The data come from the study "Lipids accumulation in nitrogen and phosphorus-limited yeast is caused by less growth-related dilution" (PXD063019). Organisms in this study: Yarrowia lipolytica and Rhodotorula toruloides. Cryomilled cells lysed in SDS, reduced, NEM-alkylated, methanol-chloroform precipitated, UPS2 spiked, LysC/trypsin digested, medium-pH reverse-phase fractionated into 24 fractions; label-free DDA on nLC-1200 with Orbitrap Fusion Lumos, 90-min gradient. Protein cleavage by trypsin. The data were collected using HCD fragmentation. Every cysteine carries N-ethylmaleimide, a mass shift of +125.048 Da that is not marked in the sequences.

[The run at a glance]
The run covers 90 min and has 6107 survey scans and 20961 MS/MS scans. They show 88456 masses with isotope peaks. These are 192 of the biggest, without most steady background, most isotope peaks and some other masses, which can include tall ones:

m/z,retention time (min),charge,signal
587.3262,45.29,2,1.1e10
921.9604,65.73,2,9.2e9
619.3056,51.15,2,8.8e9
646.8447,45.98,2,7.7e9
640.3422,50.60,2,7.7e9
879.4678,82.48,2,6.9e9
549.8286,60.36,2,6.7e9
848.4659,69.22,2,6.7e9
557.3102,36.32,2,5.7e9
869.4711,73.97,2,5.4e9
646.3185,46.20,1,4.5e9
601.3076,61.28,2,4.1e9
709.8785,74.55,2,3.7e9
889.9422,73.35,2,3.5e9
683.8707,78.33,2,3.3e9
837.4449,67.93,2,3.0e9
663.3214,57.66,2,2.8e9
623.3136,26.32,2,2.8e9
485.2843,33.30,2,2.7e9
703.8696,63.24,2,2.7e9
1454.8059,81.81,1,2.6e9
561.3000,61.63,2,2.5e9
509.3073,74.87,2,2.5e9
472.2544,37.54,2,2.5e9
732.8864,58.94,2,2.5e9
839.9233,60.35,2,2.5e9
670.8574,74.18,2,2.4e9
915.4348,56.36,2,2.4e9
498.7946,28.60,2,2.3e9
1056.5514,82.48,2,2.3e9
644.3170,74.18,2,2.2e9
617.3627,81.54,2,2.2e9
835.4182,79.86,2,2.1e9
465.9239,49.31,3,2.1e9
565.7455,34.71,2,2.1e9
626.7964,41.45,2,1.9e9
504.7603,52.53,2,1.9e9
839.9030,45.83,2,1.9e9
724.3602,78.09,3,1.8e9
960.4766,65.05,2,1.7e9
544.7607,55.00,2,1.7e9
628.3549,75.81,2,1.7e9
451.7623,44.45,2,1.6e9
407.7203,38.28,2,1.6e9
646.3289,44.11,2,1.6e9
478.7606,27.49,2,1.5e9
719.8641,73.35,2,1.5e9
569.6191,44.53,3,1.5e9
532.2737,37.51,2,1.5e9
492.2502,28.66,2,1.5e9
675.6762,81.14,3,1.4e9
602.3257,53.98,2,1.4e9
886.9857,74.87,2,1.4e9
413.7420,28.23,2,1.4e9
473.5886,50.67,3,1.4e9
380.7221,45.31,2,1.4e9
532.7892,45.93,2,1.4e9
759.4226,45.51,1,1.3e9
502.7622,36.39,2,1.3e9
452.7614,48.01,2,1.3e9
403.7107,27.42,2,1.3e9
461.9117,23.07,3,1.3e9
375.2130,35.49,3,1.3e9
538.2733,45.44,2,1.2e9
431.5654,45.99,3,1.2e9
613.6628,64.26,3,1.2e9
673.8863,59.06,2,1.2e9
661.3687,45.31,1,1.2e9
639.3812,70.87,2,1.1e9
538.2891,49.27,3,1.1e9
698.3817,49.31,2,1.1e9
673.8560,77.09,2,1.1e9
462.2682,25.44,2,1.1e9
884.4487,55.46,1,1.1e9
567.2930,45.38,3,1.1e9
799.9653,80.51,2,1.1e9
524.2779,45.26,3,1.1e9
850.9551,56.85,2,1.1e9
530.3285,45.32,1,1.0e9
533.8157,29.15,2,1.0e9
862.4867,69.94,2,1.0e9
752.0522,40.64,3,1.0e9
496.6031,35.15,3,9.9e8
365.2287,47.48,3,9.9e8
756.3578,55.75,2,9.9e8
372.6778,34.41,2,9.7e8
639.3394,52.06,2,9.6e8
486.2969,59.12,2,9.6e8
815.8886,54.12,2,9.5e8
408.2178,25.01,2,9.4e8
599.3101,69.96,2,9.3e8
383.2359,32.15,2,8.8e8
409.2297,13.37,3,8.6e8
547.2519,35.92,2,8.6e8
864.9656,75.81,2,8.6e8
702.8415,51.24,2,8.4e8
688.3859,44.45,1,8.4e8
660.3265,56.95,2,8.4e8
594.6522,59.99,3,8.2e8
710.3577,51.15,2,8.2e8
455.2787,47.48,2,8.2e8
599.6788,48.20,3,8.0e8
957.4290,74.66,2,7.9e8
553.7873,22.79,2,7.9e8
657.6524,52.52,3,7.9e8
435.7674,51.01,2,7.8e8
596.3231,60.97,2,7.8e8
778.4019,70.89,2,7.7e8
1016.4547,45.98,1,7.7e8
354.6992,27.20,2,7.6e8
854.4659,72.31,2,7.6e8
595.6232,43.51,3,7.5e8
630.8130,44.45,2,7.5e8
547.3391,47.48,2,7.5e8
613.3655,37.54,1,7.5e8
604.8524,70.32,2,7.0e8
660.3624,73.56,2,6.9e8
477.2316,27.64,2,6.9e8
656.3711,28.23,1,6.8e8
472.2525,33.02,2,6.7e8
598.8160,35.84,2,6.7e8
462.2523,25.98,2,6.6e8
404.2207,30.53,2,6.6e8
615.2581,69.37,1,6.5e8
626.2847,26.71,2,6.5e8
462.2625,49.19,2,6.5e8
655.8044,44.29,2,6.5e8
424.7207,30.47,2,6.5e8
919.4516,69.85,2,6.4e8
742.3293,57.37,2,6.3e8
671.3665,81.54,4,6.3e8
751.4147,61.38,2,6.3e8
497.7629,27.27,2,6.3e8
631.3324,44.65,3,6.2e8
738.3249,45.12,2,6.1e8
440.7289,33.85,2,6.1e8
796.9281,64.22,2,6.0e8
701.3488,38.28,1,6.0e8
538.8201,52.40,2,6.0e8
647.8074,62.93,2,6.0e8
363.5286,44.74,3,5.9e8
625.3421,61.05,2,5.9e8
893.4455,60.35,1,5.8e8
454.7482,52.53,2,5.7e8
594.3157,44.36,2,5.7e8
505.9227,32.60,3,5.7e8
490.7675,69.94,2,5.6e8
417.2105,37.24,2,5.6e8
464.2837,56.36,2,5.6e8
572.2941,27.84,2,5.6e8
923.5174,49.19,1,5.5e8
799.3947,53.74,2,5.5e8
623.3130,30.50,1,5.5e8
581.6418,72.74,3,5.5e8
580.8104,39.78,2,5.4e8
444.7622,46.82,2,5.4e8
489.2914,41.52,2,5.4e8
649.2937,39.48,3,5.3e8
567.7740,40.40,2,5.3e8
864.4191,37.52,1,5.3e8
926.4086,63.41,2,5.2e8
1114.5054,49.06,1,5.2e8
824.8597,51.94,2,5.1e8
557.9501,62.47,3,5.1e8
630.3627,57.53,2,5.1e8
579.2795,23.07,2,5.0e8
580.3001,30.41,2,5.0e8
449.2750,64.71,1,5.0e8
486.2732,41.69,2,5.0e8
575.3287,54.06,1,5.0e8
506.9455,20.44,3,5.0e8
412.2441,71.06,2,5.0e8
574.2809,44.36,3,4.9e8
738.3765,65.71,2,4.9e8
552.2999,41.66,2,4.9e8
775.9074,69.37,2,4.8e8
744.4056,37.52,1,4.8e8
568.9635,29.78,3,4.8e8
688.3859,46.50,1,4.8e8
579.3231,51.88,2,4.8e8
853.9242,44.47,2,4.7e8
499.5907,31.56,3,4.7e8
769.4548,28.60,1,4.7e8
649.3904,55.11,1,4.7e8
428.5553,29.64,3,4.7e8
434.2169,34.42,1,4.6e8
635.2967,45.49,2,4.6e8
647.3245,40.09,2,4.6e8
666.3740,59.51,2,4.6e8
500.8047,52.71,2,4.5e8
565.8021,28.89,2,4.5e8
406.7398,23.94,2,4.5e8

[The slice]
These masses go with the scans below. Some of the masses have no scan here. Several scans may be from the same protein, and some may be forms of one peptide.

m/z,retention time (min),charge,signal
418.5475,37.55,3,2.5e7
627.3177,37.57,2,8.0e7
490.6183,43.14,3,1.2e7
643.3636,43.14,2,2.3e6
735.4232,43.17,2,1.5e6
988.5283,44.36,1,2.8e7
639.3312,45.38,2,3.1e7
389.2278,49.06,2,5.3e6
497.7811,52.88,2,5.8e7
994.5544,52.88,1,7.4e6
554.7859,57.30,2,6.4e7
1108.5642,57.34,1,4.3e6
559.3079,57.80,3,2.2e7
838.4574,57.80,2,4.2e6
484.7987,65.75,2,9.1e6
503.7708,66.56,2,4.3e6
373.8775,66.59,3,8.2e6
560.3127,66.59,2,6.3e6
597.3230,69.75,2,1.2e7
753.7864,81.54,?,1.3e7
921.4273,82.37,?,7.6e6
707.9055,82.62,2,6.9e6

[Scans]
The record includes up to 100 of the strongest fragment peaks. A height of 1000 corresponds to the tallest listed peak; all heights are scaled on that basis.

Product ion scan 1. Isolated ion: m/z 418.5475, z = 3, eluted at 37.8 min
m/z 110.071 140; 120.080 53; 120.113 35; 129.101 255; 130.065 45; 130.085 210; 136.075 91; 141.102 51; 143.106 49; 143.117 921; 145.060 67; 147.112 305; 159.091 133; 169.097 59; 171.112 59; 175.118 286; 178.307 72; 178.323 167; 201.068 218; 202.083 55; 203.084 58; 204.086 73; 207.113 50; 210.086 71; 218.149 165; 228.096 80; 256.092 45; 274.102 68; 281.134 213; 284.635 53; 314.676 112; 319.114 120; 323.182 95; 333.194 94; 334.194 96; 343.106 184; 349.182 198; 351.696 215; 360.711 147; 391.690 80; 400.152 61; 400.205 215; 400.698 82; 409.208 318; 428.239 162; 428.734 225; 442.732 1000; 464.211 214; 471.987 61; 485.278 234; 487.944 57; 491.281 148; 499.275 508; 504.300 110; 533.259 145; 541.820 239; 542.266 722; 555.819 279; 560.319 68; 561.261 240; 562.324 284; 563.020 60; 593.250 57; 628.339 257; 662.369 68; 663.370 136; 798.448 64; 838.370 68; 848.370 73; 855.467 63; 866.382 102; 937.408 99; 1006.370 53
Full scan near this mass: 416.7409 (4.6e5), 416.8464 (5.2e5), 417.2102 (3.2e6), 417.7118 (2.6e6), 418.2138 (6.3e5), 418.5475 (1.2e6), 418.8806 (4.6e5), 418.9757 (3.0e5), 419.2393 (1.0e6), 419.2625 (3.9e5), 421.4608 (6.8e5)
Assigned peaks:
| m/z | ion |
|---|---|
| 147.112 | y1 |
| 218.149 | y2 |
| 491.281 | y5 |
| 628.339 | y6 |
| 314.676 | y6^2 |
| 798.448 | y8 |
| 855.467 | y9 |
| 428.239 | y9^2 |
| 542.266 | y10^2 |
| 171.112 | b2 |
| 937.408 | b9 |
| 129.101 | y1-18 |
| 130.085 | y1-17 |
| 533.259 | y10-18^2 |
| 143.117 | a2 |
| 343.106 | int CGG |
| 110.071 | imm. H |
Putative peptide: GLCGGIHSSVAK 99%

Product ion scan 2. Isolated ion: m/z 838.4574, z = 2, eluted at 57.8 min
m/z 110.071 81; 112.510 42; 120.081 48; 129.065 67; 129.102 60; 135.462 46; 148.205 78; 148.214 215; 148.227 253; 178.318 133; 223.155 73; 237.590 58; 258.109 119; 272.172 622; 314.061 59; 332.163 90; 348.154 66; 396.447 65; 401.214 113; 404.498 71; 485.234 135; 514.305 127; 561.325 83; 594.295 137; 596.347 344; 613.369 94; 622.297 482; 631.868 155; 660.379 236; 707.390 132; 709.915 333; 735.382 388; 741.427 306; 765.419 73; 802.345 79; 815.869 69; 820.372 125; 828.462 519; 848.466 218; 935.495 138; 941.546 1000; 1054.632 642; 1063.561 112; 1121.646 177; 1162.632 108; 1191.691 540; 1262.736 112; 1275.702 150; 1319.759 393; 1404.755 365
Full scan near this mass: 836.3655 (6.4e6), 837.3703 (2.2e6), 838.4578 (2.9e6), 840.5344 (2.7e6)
Assigned peaks:
| m/z | ion |
|---|---|
| 272.172 | y2 |
| 401.214 | y3 |
| 514.305 | y4 |
| 613.369 | y5 |
| 741.427 | y7 |
| 828.462 | y8 |
| 941.546 | y9 |
| 1054.632 | y10 |
| 1191.691 | y11 |
| 596.347 | y11^2 |
| 1262.736 | y12 |
| 631.868 | y12^2 |
| 1319.759 | y13 |
| 660.379 | y13^2 |
| 709.915 | y14^2 |
| 129.065 | b2 |
| 258.109 | b3 |
| 485.234 | b6 |
| 622.297 | b7 |
| 735.382 | b8 |
| 848.466 | b9 |
| 935.495 | b10 |
| 1063.561 | b12 |
| 1162.632 | b13 |
| 1275.702 | b14 |
| 1404.755 | b15 |
| 765.419 | y15-18^2 |
| 707.390 | a8 |
| 110.071 | imm. H |
Putative peptide: GAEVGAHILSGAVIEPR 99%

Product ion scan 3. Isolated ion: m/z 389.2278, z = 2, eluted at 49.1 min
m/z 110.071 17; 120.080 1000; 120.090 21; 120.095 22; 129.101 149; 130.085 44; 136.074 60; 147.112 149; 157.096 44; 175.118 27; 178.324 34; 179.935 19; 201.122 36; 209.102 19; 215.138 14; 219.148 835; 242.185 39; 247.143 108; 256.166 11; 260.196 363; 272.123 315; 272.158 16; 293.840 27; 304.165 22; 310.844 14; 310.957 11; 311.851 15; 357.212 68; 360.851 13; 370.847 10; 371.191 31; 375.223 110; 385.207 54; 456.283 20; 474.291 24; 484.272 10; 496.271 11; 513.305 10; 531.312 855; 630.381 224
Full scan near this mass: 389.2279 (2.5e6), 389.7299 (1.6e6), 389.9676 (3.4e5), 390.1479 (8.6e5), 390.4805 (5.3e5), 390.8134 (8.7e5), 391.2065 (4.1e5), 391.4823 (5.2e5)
Assigned peaks:
| m/z | ion |
|---|---|
| 147.112 | y1 |
| 260.196 | y2 |
| 375.223 | y3 |
| 474.291 | y4 |
| 531.312 | y5 |
| 630.381 | y6 |
| 247.143 | b2 |
| 304.165 | b3 |
| 129.101 | y1-18 |
| 130.085 | y1-17 |
| 242.185 | y2-18 |
| 357.212 | y3-18 |
| 456.283 | y4-18 |
| 513.305 | y5-18 |
| 219.148 | a2 |
| 157.096 | int VG |
| 256.166 | int VGV |
| 272.123 | int GVD |
| 371.191 | int VGVD |
| 385.207 | int GVDL |
| 120.080 | imm. F |
Putative peptide: FVGVDLK 99%

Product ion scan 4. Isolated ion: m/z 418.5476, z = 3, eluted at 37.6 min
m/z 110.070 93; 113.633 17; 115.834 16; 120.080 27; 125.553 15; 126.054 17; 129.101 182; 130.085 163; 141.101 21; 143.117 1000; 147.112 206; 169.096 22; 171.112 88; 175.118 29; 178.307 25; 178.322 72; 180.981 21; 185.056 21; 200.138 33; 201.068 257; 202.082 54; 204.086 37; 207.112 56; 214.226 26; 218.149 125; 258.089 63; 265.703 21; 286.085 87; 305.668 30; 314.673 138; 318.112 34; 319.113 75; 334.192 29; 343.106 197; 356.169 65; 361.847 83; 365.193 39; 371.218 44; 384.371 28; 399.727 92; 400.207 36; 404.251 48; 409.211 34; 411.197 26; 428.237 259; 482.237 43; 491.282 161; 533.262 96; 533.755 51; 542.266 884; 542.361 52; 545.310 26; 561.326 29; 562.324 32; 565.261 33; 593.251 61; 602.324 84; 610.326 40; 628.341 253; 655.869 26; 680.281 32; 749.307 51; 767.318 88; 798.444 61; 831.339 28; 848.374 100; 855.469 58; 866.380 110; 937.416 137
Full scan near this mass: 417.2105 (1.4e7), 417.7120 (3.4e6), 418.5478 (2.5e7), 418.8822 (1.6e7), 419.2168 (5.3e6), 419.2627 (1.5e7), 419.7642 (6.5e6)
The same precursor as scan 1 and at about the same time. Shared peaks include scan 1's y2, y5, y6, y6^2, y8, y9, y9^2 and y10^2.
Assigned peaks:
| m/z | ion |
|---|---|
| 147.112 | y1 |
| 218.149 | y2 |
| 404.251 | y4 |
| 491.282 | y5 |
| 628.341 | y6 |
| 314.673 | y6^2 |
| 371.218 | y7^2 |
| 798.444 | y8 |
| 399.727 | y8^2 |
| 855.469 | y9 |
| 428.237 | y9^2 |
| 542.266 | y10^2 |
| 361.847 | y10^3 |
| 171.112 | b2 |
| 937.416 | b9 |
| 129.101 | y1-18 |
| 130.085 | y1-17 |
| 200.138 | y2-18 |
| 610.326 | y6-18 |
| 305.668 | y6-18^2 |
| 533.262 | y10-18^2 |
| 533.755 | y10-17^2 |
| 143.117 | a2 |
| 258.089 | int CG-28 |
| 286.085 | int CG |
| 343.106 | int CGG |
| 365.193 | int GGIH |
| 411.197 | int HSSV |
| 110.070 | imm. H |
Putative peptide: GLCGGIHSSVAK 99%

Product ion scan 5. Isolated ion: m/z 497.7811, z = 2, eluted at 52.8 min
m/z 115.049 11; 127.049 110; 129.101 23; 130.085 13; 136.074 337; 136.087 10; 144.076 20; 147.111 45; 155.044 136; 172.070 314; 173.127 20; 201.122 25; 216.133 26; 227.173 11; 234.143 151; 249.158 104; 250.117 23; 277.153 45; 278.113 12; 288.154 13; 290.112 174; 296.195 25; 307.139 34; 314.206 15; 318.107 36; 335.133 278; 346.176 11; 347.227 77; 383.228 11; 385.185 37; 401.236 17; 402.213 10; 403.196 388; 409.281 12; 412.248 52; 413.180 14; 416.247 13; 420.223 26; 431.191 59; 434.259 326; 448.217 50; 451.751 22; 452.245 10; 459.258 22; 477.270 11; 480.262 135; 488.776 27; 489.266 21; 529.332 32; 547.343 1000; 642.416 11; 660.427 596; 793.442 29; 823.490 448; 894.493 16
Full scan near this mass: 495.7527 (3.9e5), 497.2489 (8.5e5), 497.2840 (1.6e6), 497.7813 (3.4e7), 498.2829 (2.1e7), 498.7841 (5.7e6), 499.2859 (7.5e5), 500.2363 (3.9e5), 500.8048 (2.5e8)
Assigned peaks:
| m/z | ion |
|---|---|
| 147.111 | y1 |
| 234.143 | y2 |
| 347.227 | y3 |
| 434.259 | y4 |
| 547.343 | y5 |
| 660.427 | y6 |
| 823.490 | y7 |
| 412.248 | y7^2 |
| 172.070 | b2 |
| 335.133 | b3 |
| 448.217 | b4 |
| 129.101 | y1-18 |
| 130.085 | y1-17 |
| 216.133 | y2-18 |
| 416.247 | y4-18 |
| 529.332 | y5-18 |
| 642.416 | y6-18 |
| 155.044 | b2-17 |
| 318.107 | b3-17 |
| 431.191 | b4-17 |
| 144.076 | a2 |
| 307.139 | a3 |
| 420.223 | a4 |
| 488.776 | prec-18^2 |
| 489.266 | prec-17^2 |
| 173.127 | int IS-28 |
| 201.122 | int IS |
| 227.173 | int II |
| 249.158 | int YI-28 |
| 250.117 | int NY-28 |
| 277.153 | int YI |
| 278.113 | int NY |
| 288.154 | int SLS |
| 296.195 | int IIS-18 |
| 314.206 | int IIS |
| 401.236 | int ISLS |
| 477.270 | int YIIS |
| 136.074 | imm. Y |
Putative peptide: GNYIISLSK 99%

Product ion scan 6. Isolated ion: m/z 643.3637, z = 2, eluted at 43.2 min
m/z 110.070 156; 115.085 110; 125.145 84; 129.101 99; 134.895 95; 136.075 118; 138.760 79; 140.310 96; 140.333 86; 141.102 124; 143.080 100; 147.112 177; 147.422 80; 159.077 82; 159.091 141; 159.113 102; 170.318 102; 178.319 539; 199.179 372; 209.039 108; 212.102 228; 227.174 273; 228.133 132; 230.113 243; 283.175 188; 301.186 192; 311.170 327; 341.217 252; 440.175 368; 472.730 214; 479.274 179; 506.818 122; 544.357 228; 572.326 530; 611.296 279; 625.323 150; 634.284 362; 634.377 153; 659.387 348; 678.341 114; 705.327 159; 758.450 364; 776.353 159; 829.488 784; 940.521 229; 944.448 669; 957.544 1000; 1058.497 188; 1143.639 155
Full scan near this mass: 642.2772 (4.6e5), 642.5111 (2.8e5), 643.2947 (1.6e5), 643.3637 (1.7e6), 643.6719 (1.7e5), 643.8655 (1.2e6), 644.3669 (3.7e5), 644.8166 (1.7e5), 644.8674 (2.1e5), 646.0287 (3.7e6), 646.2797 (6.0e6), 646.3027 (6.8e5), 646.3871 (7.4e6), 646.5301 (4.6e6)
Assigned peaks:
| m/z | ion |
|---|---|
| 147.112 | y1 |
| 544.357 | y4 |
| 659.387 | y5 |
| 758.450 | y6 |
| 829.488 | y7 |
| 957.544 | y8 |
| 479.274 | y8^2 |
| 1143.639 | y10 |
| 572.326 | y10^2 |
| 143.080 | b2 |
| 230.113 | b3 |
| 129.101 | y1-18 |
| 940.521 | y8-17 |
| 212.102 | b3-18 |
| 311.170 | b4-18 |
| 115.085 | a2 |
| 159.077 | int AS |
| 228.133 | int VQ |
Putative peptide: AASVQAVDQLRK 99%

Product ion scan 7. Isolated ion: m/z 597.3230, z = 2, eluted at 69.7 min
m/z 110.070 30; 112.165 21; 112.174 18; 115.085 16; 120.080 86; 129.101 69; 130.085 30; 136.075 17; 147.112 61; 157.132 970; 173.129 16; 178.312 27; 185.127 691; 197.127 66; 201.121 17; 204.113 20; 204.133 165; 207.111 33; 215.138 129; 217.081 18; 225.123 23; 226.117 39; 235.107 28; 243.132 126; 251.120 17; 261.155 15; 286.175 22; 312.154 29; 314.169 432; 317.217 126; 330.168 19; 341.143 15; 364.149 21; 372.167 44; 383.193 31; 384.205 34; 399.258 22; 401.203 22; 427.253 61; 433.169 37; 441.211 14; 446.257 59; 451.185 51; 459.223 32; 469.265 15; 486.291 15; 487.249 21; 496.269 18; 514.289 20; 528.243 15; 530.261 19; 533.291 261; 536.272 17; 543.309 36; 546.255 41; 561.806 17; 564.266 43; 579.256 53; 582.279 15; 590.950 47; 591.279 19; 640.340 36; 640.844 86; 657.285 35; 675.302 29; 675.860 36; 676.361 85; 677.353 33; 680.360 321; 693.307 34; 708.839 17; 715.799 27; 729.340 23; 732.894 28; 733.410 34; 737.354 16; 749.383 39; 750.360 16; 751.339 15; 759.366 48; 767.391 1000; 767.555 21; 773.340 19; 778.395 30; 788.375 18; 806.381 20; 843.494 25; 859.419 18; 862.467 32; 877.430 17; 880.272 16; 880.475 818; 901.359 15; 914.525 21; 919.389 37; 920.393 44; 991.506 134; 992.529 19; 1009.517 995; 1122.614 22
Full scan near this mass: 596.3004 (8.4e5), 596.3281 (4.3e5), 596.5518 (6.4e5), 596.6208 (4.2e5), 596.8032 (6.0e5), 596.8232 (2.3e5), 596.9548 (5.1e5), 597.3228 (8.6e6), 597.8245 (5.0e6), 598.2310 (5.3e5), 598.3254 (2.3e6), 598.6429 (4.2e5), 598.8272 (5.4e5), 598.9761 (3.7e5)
Assigned peaks:
| m/z | ion |
|---|---|
| 147.112 | y1 |
| 204.133 | y2 |
| 317.217 | y3 |
| 446.257 | y4 |
| 533.291 | y5 |
| 680.360 | y6 |
| 767.391 | y7 |
| 384.205 | y7^2 |
| 880.475 | y8 |
| 1009.517 | y9 |
| 1122.614 | y10 |
| 561.806 | y10^2 |
| 185.127 | b2 |
| 314.169 | b3 |
| 427.253 | b4 |
| 514.289 | b5 |
| 877.430 | b8 |
| 129.101 | y1-18 |
| 130.085 | y1-17 |
| 749.383 | y7-18 |
| 750.360 | y7-17 |
| 862.467 | y8-18 |
| 991.506 | y9-18 |
| 496.269 | b5-18 |
| 859.419 | b8-18 |
| 157.132 | a2 |
| 286.175 | a3 |
| 399.258 | a4 |
| 486.291 | a5 |
| 173.129 | int LS-28 |
| 201.121 | int LS |
| 207.111 | int SF-28 |
| 215.138 | int LE-28 |
| 217.081 | int SQ[Deamidated] |
| 225.123 | int LE-18 |
| 235.107 | int SF |
| 243.132 | int LE |
| 312.154 | int ELS-18 |
| 330.168 | int ELS |
| 364.149 | int FSQ[Deamidated] |
| 120.080 | imm. F |
Putative peptide: ALELSFSQ[Deamidated]IGK 99%

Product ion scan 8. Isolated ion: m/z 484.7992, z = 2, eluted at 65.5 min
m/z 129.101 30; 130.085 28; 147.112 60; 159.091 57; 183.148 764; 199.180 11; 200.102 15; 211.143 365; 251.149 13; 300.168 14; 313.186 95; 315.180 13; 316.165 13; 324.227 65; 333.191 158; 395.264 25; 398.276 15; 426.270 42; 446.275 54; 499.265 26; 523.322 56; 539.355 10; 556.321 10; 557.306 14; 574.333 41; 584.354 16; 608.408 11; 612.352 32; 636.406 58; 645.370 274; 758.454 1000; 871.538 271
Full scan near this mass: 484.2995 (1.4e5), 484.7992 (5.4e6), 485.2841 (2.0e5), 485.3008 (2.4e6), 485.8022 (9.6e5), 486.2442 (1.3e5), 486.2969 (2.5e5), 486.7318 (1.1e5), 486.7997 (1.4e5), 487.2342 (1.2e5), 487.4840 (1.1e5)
Assigned peaks:
| m/z | ion |
|---|---|
| 147.112 | y1 |
| 333.191 | y2 |
| 446.275 | y3 |
| 574.333 | y4 |
| 645.370 | y5 |
| 758.454 | y6 |
| 871.538 | y7 |
| 211.143 | b2 |
| 324.227 | b3 |
| 395.264 | b4 |
| 523.322 | b5 |
| 636.406 | b6 |
| 129.101 | y1-18 |
| 130.085 | y1-17 |
| 315.180 | y2-18 |
| 316.165 | y2-17 |
| 556.321 | y4-18 |
| 557.306 | y4-17 |
| 183.148 | a2 |
| 608.408 | a6 |
| 200.102 | int AQ |
| 300.168 | int IW |
| 313.186 | int IAQ |
| 426.270 | int IIAQ |
| 499.265 | int AQIW |
| 159.091 | imm. W |
Putative peptide: PIIAQIWK 99%

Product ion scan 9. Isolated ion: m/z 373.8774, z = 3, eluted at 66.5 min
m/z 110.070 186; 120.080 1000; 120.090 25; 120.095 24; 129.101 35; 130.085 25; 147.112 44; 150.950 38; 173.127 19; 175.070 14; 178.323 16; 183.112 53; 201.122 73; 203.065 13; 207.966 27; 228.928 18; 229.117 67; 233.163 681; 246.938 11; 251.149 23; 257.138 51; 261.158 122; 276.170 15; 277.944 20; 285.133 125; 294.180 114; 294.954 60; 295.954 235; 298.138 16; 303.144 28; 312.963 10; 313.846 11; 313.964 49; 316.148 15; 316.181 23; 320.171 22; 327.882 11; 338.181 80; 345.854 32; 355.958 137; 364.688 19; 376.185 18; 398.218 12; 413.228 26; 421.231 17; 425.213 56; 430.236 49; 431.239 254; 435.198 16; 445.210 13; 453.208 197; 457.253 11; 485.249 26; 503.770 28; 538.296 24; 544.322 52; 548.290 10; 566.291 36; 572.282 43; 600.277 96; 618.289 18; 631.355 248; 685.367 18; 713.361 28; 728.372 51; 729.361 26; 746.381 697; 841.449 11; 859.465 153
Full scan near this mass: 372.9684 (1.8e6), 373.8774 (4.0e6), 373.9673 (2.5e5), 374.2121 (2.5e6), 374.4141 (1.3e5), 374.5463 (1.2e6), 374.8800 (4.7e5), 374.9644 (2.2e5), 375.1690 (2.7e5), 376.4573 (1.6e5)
Assigned peaks:
| m/z | ion |
|---|---|
| 147.112 | y1 |
| 294.180 | y2 |
| 431.239 | y3 |
| 544.322 | y4 |
| 631.355 | y5 |
| 316.181 | y5^2 |
| 746.381 | y6 |
| 859.465 | y7 |
| 430.236 | y7^2 |
| 503.770 | y8^2 |
| 261.158 | b2 |
| 129.101 | y1-18 |
| 130.085 | y1-17 |
| 276.170 | y2-18 |
| 413.228 | y3-18 |
| 728.372 | y6-18 |
| 729.361 | y6-17 |
| 364.688 | y6-18^2 |
| 841.449 | y7-18 |
| 421.231 | y7-18^2 |
| 233.163 | a2 |
| 173.127 | int SI-28 |
| 175.070 | int DS-28 |
| 183.112 | int SI-18 |
| 201.122 | int SI |
| 203.065 | int DS |
| 229.117 | int LD |
| 251.149 | int IH |
| 257.138 | int HF-28 |
| 285.133 | int HF |
| 298.138 | int LDS-18 |
| 316.148 | int LDS |
| 320.171 | int SIH-18 |
| 338.181 | int SIH |
| 376.185 | int FLD |
| 398.218 | int IHF |
| 453.208 | int DSIH |
| 485.249 | int SIHF |
| 110.070 | imm. H |
| 120.080 | imm. F |
Putative peptide: IFLDSIHFK 99%

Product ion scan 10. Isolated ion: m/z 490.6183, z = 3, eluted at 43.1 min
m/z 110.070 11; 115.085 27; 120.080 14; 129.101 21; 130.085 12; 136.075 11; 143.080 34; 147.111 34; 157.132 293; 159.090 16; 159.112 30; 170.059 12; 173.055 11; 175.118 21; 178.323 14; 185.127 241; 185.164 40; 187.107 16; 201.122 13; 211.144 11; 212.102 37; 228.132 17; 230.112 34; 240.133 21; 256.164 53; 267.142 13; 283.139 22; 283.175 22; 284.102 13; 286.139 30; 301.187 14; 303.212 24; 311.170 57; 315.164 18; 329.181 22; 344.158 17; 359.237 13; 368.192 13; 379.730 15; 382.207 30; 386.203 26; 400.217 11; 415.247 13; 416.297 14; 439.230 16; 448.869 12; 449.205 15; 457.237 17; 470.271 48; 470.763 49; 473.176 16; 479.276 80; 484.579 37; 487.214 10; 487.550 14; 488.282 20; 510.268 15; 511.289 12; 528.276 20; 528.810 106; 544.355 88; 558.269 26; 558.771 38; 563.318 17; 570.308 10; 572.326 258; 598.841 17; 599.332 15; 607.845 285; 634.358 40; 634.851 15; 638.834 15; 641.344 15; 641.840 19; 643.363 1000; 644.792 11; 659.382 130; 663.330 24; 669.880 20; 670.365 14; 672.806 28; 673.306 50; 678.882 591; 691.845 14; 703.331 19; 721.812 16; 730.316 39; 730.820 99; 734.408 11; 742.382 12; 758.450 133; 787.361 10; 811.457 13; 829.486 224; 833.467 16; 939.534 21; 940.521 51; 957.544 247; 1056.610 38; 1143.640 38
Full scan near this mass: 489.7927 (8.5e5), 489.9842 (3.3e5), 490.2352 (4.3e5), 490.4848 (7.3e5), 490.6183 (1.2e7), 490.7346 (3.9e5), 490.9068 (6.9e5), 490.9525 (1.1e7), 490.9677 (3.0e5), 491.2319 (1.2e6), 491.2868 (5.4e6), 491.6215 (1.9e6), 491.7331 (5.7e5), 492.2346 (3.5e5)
Relative to scan 6, the neutral mass is about 184.12 Da heavier. The two peak together, so the shorter may have broken off the longer in the ion source. Recurring here: that scan's y4, y5, y6, y7, y8, y8^2, y10 and y10^2.
Assigned peaks:
| m/z | ion |
|---|---|
| 147.111 | y1 |
| 303.212 | y2 |
| 416.297 | y3 |
| 544.355 | y4 |
| 659.382 | y5 |
| 758.450 | y6 |
| 379.730 | y6^2 |
| 829.486 | y7 |
| 415.247 | y7^2 |
| 957.544 | y8 |
| 479.276 | y8^2 |
| 1056.610 | y9 |
| 528.810 | y9^2 |
| 1143.640 | y10 |
| 572.326 | y10^2 |
| 607.845 | y11^2 |
| 643.363 | y12^2 |
| 678.882 | y13^2 |
| 185.127 | b2 |
| 256.164 | b3 |
| 129.101 | y1-18 |
| 130.085 | y1-17 |
| 939.534 | y8-18 |
| 940.521 | y8-17 |
| 470.271 | y8-18^2 |
| 470.763 | y8-17^2 |
| 563.318 | y10-18^2 |
| 598.841 | y11-18^2 |
| 599.332 | y11-17^2 |
| 634.358 | y12-18^2 |
| 634.851 | y12-17^2 |
| 669.880 | y13-18^2 |
| 670.365 | y13-17^2 |
| 157.132 | a2 |
| 115.085 | int AA-28 |
| 143.080 | int AA |
| 159.112 | int SV-28 |
| 187.107 | int SV |
| 212.102 | int AAS-18 |
| 228.132 | int VQ |
| 230.112 | int AAS |
| 286.139 | int AVD |
| 315.164 | int SVQ |
| 329.181 | int AASV |
| 386.203 | int ASVQ |
Putative peptide: LAAASVQAVDQLRK 99%

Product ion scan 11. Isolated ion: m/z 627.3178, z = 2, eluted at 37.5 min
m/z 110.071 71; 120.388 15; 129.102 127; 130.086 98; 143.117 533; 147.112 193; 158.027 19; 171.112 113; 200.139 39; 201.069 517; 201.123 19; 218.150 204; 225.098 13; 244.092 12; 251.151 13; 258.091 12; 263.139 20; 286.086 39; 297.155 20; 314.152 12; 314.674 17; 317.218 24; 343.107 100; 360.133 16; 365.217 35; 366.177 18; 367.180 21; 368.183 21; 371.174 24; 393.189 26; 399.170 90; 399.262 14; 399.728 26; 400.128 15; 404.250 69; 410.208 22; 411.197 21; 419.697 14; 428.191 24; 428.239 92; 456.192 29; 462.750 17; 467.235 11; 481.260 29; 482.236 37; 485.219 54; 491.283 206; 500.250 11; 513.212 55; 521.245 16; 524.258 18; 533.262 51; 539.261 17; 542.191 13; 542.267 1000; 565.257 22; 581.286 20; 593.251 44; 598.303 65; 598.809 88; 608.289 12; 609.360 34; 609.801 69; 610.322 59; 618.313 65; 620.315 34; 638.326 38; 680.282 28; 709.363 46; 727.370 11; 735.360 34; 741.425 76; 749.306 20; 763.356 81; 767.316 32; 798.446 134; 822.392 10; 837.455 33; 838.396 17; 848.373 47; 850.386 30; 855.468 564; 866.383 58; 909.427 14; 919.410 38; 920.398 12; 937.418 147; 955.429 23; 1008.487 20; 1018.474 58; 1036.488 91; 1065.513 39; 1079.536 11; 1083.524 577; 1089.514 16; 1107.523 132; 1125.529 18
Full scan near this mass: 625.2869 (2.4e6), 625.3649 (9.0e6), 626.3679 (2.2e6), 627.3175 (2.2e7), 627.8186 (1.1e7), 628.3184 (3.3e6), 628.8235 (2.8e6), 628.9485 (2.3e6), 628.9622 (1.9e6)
The same neutral mass as scan 4, in a different charge state and at about the same time. Shared peaks include that scan's y4, y5, y6^2, y8, y8^2, y9, y9^2 and y10^2.
Assigned peaks:
| m/z | ion |
|---|---|
| 147.112 | y1 |
| 218.150 | y2 |
| 317.218 | y3 |
| 404.250 | y4 |
| 491.283 | y5 |
| 314.674 | y6^2 |
| 741.425 | y7 |
| 798.446 | y8 |
| 399.728 | y8^2 |
| 855.468 | y9 |
| 428.239 | y9^2 |
| 1083.524 | y10 |
| 542.267 | y10^2 |
| 598.809 | y11^2 |
| 171.112 | b2 |
| 399.170 | b3 |
| 456.192 | b4 |
| 513.212 | b5 |
| 763.356 | b7 |
| 850.386 | b8 |
| 937.418 | b9 |
| 1036.488 | b10 |
| 1107.523 | b11 |
| 129.102 | y1-18 |
| 130.086 | y1-17 |
| 200.139 | y2-18 |
| 201.123 | y2-17 |
| 837.455 | y9-18 |
| 1065.513 | y10-18 |
| 533.262 | y10-18^2 |
| 608.289 | b6-18 |
| 919.410 | b9-18 |
| 1018.474 | b10-18 |
| 1089.514 | b11-18 |
| 143.117 | a2 |
| 371.174 | a3 |
| 485.219 | a5 |
| 735.360 | a7 |
| 822.392 | a8 |
| 909.427 | a9 |
| 1008.487 | a10 |
| 1079.536 | a11 |
| 618.313 | prec-18^2 |
| 225.098 | int HS |
| 251.151 | int IH |
| 258.091 | int CG-28 |
| 286.086 | int CG |
| 343.107 | int CGG |
| 411.197 | int HSSV |
| 110.071 | imm. H |
Putative peptide: GLCGGIHSSVAK 99%

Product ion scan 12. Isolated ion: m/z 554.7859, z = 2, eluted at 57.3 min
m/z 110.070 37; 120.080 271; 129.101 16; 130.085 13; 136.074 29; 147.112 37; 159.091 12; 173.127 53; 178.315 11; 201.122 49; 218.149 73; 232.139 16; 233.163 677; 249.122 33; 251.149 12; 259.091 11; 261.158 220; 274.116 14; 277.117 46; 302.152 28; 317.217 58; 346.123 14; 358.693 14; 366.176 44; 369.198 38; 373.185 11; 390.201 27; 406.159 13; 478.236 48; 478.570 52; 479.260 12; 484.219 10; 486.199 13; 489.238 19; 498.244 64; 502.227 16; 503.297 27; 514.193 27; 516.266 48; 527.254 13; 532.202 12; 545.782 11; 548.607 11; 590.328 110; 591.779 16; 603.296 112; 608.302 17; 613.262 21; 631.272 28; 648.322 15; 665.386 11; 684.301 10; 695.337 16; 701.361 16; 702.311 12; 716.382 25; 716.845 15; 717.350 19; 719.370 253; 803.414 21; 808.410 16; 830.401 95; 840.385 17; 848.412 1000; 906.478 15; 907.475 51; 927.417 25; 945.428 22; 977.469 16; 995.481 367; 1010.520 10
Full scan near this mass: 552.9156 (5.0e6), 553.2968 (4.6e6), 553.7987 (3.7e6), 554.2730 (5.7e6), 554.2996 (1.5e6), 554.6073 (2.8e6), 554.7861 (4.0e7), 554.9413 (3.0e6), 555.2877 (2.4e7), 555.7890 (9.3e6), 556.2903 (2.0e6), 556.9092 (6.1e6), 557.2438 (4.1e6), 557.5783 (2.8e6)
Assigned peaks:
| m/z | ion |
|---|---|
| 147.112 | y1 |
| 218.149 | y2 |
| 317.217 | y3 |
| 503.297 | y4 |
| 590.328 | y5 |
| 719.370 | y6 |
| 848.412 | y7 |
| 995.481 | y8 |
| 498.244 | y8^2 |
| 261.158 | b2 |
| 390.201 | b3 |
| 129.101 | y1-18 |
| 130.085 | y1-17 |
| 201.122 | y2-17 |
| 701.361 | y6-18 |
| 830.401 | y7-18 |
| 977.469 | y8-18 |
| 489.238 | y8-18^2 |
| 233.163 | a2 |
| 545.782 | prec-18^2 |
| 249.122 | int FE-28 |
| 259.091 | int EE |
| 274.116 | int SW |
| 277.117 | int FE |
| 346.123 | int EES |
| 373.185 | int SWV |
| 406.159 | int FEE |
| 502.227 | int ESWV |
| 532.202 | int EESW |
| 120.080 | imm. F |
| 159.091 | imm. W |
Putative peptide: LFEESWVAK 99%
Probably co-isolated: DIHIESYSLSFHGR/3 at m/z 554.27, with y2 232.139, b3 366.176, y3 369.198, b4 479.260, y4 516.266, y5 603.296, b5 608.302, b6 695.337, y6 716.382, y7 803.414, b8 945.428

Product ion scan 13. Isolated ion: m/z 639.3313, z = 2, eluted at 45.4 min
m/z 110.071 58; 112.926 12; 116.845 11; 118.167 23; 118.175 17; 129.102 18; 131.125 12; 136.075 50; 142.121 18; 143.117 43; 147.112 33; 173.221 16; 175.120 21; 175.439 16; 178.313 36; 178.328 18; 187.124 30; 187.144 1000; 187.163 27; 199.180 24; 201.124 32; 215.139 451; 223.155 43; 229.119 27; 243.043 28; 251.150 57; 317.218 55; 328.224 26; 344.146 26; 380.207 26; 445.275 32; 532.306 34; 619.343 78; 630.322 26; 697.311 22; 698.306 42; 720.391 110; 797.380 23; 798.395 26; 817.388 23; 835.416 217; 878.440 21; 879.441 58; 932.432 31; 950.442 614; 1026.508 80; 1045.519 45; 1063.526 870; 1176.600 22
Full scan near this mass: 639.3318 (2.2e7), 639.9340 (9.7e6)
Assigned peaks:
| m/z | ion |
|---|---|
| 147.112 | y1 |
| 317.218 | y3 |
| 445.275 | y4 |
| 532.306 | y5 |
| 619.343 | y6 |
| 720.391 | y7 |
| 835.416 | y8 |
| 950.442 | y9 |
| 1063.526 | y10 |
| 1176.600 | y11 |
| 215.139 | b2 |
| 328.224 | b3 |
| 129.102 | y1-18 |
| 932.432 | y9-18 |
| 1045.519 | y10-18 |
| 187.144 | a2 |
| 630.322 | prec-18^2 |
| 201.124 | int LD-28 |
| 229.119 | int LD |
| 344.146 | int LDD |
Putative peptide: TLLDDTSSQGLK 99%

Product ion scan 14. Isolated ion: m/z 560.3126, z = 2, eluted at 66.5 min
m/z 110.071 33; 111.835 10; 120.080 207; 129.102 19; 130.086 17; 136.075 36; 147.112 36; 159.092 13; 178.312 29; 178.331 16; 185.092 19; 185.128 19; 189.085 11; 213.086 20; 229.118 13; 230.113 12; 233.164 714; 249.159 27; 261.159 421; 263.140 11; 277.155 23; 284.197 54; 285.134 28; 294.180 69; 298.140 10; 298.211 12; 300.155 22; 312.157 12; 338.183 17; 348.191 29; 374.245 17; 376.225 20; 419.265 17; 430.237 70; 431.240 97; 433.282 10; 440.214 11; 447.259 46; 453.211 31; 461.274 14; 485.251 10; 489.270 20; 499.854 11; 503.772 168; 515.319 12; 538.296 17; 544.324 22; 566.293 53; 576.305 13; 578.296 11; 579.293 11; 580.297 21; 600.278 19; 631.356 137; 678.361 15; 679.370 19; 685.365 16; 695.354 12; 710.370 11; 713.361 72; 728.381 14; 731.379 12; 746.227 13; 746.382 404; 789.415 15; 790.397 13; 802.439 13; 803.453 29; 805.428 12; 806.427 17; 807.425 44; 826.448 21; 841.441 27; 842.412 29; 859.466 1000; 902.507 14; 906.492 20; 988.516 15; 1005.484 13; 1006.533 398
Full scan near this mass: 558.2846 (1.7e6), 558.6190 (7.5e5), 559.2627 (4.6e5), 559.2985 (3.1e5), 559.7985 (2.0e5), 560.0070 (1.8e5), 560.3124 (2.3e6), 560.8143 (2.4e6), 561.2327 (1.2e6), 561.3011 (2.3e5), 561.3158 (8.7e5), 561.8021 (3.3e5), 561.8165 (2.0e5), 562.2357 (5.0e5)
Same neutral mass as scan 9, at another charge and at about the same time. The peaks in common include that scan's y2, y3, y4, y5, y6, y7, y7^2 and y8^2.
Assigned peaks:
| m/z | ion |
|---|---|
| 147.112 | y1 |
| 294.180 | y2 |
| 431.240 | y3 |
| 544.324 | y4 |
| 631.356 | y5 |
| 746.382 | y6 |
| 859.466 | y7 |
| 430.237 | y7^2 |
| 1006.533 | y8 |
| 503.772 | y8^2 |
| 261.159 | b2 |
| 374.245 | b3 |
| 489.270 | b4 |
| 576.305 | b5 |
| 826.448 | b7 |
| 129.102 | y1-18 |
| 130.086 | y1-17 |
| 277.155 | y2-17 |
| 988.516 | y8-18 |
| 233.164 | a2 |
| 461.274 | a4 |
| 229.118 | int LD |
| 285.134 | int HF |
| 338.183 | int SIH |
| 453.211 | int DSIH |
| 485.251 | int SIHF |
| 110.071 | imm. H |
| 120.080 | imm. F |
Putative peptide: IFLDSIHFK 99%

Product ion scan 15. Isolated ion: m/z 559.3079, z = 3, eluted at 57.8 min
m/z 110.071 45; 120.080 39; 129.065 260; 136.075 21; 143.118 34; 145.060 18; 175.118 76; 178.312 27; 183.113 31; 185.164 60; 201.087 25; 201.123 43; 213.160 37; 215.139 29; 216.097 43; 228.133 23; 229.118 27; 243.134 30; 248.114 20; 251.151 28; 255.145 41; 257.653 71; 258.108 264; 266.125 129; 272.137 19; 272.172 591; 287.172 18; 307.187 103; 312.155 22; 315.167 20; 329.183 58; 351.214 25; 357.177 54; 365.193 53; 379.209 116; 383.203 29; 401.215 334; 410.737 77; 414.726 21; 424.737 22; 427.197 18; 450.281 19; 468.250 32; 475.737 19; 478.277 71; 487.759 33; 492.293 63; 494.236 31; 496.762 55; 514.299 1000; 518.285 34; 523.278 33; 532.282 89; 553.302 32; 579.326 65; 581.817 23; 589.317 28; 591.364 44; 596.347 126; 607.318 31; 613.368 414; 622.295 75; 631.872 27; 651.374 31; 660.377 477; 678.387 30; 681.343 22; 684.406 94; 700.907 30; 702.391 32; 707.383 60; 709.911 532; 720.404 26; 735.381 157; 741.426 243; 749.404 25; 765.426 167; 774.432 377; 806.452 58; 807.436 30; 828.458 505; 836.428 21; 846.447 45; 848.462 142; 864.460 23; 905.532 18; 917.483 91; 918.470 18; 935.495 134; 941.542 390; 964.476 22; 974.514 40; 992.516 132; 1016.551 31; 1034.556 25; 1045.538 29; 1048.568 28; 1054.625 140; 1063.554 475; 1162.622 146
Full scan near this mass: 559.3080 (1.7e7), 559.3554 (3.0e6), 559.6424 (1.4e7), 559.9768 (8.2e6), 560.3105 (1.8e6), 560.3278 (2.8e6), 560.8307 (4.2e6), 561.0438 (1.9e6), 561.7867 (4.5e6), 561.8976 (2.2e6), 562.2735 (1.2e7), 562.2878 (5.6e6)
Same neutral mass as scan 2, in a different charge state and at about the same time. Recurring here: scan 2's y7, y8, y9, y10, y11^2, y12^2, y13^2 and y14^2.
Assigned peaks:
| m/z | ion |
|---|---|
| 175.118 | y1 |
| 272.172 | y2 |
| 401.215 | y3 |
| 514.299 | y4 |
| 257.653 | y4^2 |
| 613.368 | y5 |
| 307.187 | y5^2 |
| 684.406 | y6 |
| 741.426 | y7 |
| 828.458 | y8 |
| 941.542 | y9 |
| 1054.625 | y10 |
| 596.347 | y11^2 |
| 631.872 | y12^2 |
| 660.377 | y13^2 |
| 709.911 | y14^2 |
| 774.432 | y15^2 |
| 129.065 | b2 |
| 258.108 | b3 |
| 357.177 | b4 |
| 622.295 | b7 |
| 735.381 | b8 |
| 848.462 | b9 |
| 424.737 | b9^2 |
| 935.495 | b10 |
| 468.250 | b10^2 |
| 992.516 | b11 |
| 496.762 | b11^2 |
| 1063.554 | b12 |
| 532.282 | b12^2 |
| 1162.622 | b13 |
| 581.817 | b13^2 |
| 255.145 | y2-17 |
| 383.203 | y3-18 |
| 651.374 | y13-18^2 |
| 700.907 | y14-18^2 |
| 765.426 | y15-18^2 |
| 917.483 | b10-18 |
| 974.514 | b11-18 |
| 487.759 | b11-18^2 |
| 1045.538 | b12-18 |
| 523.278 | b12-18^2 |
| 329.183 | a4 |
| 707.383 | a8 |
| 553.302 | prec-18^3 |
| 145.060 | int SG |
| 183.113 | int LS-18 |
| 185.164 | int VI-28 |
| 201.087 | int AE |
| 201.123 | int LS |
| 213.160 | int VI |
| 215.139 | int IE-28 |
| 216.097 | int SGA |
| 228.133 | int VGA |
| 229.118 | int EV |
| 243.134 | int IE |
| 251.151 | int HI |
| 266.125 | int GAH |
| 315.167 | int SGAV |
| 365.193 | int VGAH |
| 379.209 | int GAHI |
| 110.071 | imm. H |
Putative peptide: GAEVGAHILSGAVIEPR 99%

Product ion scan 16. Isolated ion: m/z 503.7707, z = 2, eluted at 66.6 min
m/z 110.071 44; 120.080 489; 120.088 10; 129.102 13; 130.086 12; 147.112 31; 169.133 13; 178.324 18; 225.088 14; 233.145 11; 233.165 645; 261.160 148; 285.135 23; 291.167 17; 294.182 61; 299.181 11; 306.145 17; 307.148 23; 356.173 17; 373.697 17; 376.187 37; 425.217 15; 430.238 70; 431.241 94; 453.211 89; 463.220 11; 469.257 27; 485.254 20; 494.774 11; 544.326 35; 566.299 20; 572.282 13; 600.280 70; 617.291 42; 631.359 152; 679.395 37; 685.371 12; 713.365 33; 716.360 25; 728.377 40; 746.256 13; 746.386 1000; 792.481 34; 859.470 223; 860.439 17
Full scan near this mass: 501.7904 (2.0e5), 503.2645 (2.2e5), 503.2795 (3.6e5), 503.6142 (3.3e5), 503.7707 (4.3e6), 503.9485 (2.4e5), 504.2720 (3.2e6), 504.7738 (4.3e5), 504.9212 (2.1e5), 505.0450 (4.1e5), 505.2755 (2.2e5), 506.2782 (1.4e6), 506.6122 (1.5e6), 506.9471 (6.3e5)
Against scan 9, this peptide measures about 113.08 Da lighter. Shared peaks include that scan's y1, y2, y3, y4, y5, y6, y7 and y7^2.
Assigned peaks:
| m/z | ion |
|---|---|
| 147.112 | y1 |
| 294.182 | y2 |
| 431.241 | y3 |
| 544.326 | y4 |
| 631.359 | y5 |
| 746.386 | y6 |
| 373.697 | y6^2 |
| 859.470 | y7 |
| 430.238 | y7^2 |
| 261.160 | b2 |
| 376.187 | b3 |
| 463.220 | b4 |
| 713.365 | b6 |
| 860.439 | b7 |
| 129.102 | y1-18 |
| 130.086 | y1-17 |
| 728.377 | y6-18 |
| 233.165 | a2 |
| 685.371 | a6 |
| 285.135 | int HF |
| 453.211 | int DSIH |
| 485.254 | int SIHF |
| 110.071 | imm. H |
| 120.080 | imm. F |
Putative peptide: FLDSIHFK 99%

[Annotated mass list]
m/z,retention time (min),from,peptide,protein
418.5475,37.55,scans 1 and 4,GLCGGIHSSVAK,ATP synthase subunit gamma (A0A061B2X6)
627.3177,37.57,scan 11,GLCGGIHSSVAK,ATP synthase subunit gamma (A0A061B2X6)
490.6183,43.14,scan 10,LAAASVQAVDQLRK,BY PROTMAP: gi|472586959|gb|EMS24458.1| vacuolar protein sorting protein DigA [Rhodosporidium toruloides NP11] gi|647394857|emb|CDR36091.1| RHTO0S01e14070g1_1 [Rhodosporidium toruloides] (A0A0K3CGV2)
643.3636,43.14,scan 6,AASVQAVDQLRK,BY PROTMAP: gi|472586959|gb|EMS24458.1| vacuolar protein sorting protein DigA [Rhodosporidium toruloides NP11] gi|647394857|emb|CDR36091.1| RHTO0S01e14070g1_1 [Rhodosporidium toruloides] (A0A0K3CGV2)
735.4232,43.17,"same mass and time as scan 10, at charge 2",LAAASVQAVDQLRK,BY PROTMAP: gi|472586959|gb|EMS24458.1| vacuolar protein sorting protein DigA [Rhodosporidium toruloides NP11] gi|647394857|emb|CDR36091.1| RHTO0S01e14070g1_1 [Rhodosporidium toruloides] (A0A0K3CGV2)
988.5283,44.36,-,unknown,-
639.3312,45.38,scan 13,TLLDDTSSQGLK,BY PROTMAP: gi|472586959|gb|EMS24458.1| vacuolar protein sorting protein DigA [Rhodosporidium toruloides NP11] gi|647394857|emb|CDR36091.1| RHTO0S01e14070g1_1 [Rhodosporidium toruloides] (A0A0K3CGV2)
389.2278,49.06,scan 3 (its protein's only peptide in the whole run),FVGVDLK,non-specific serine/threonine protein kinase (A0A0K3CCE8) (rests on one peptide)
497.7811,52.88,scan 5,GNYIISLSK,Electron transfer flavoprotein-ubiquinone oxidoreductase (A0A061AT17)
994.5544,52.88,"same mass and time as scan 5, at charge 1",GNYIISLSK,Electron transfer flavoprotein-ubiquinone oxidoreductase (A0A061AT17)
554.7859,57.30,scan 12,LFEESWVAK,Electron transfer flavoprotein-ubiquinone oxidoreductase (A0A061AT17)
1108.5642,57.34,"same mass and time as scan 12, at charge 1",LFEESWVAK,Electron transfer flavoprotein-ubiquinone oxidoreductase (A0A061AT17)
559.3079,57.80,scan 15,GAEVGAHILSGAVIEPR,Electron transfer flavoprotein-ubiquinone oxidoreductase (A0A061AT17)
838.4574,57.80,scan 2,GAEVGAHILSGAVIEPR,Electron transfer flavoprotein-ubiquinone oxidoreductase (A0A061AT17)
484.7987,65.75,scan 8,PIIAQIWK,BY PROTMAP: gi|472580433|gb|EMS18233.1| chromatin structure-remodeling complex protein Rsc1 [Rhodosporidium toruloides NP11] gi|647395148|emb|CDR36354.1| RHTO0S02e00848g1_1 [Rhodosporidium toruloides] (A0A0K3C7U3)
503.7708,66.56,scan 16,FLDSIHFK,BY PROTMAP: gi|472580433|gb|EMS18233.1| chromatin structure-remodeling complex protein Rsc1 [Rhodosporidium toruloides NP11] gi|647395148|emb|CDR36354.1| RHTO0S02e00848g1_1 [Rhodosporidium toruloides] (A0A0K3C7U3)
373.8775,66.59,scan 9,IFLDSIHFK,BY PROTMAP: gi|472580433|gb|EMS18233.1| chromatin structure-remodeling complex protein Rsc1 [Rhodosporidium toruloides NP11] gi|647395148|emb|CDR36354.1| RHTO0S02e00848g1_1 [Rhodosporidium toruloides] (A0A0K3C7U3)
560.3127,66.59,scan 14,IFLDSIHFK,BY PROTMAP: gi|472580433|gb|EMS18233.1| chromatin structure-remodeling complex protein Rsc1 [Rhodosporidium toruloides NP11] gi|647395148|emb|CDR36354.1| RHTO0S02e00848g1_1 [Rhodosporidium toruloides] (A0A0K3C7U3)
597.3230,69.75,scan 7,ALELSFSQ[Deamidated]IGK,ATP synthase subunit gamma (A0A061B2X6)
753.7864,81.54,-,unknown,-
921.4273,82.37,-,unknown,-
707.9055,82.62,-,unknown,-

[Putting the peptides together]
- Scans 1, 4, 7 and 11: 2 peptides of ATP synthase subunit gamma (AAT19DRAFT_11958, A0A061B2X6). These scans cover residues 107-118 and 155-165 of its 304 residues.
- Scans 2, 5, 12 and 15: 3 peptides of Electron transfer flavoprotein-ubiquinone oxidoreductase (RHTO0S_05e06722g, A0A061AT17). These scans cover residues 129-145, 191-199 and 462-470 of its 647 residues.
- Scans 6, 10 and 13: 3 peptides of BY PROTMAP: gi|472586959|gb|EMS24458.1| vacuolar protein sorting protein DigA [Rhodosporidium toruloides NP11] gi|647394857|emb|CDR36091.1| RHTO0S01e14070g1_1 [Rhodosporidium toruloides] (FGENESH: predicted gene_9.141, A0A0K3CGV2). These scans cover residues 1017-1042 of its 1140 residues.
- Scans 8, 9, 14 and 16: 3 peptides of BY PROTMAP: gi|472580433|gb|EMS18233.1| chromatin structure-remodeling complex protein Rsc1 [Rhodosporidium toruloides NP11] gi|647395148|emb|CDR36354.1| RHTO0S02e00848g1_1 [Rhodosporidium toruloides] (FGENESH: predicted gene_1.426, A0A0K3C7U3). These scans cover residues 445-453 and 474-481 of its 783 residues.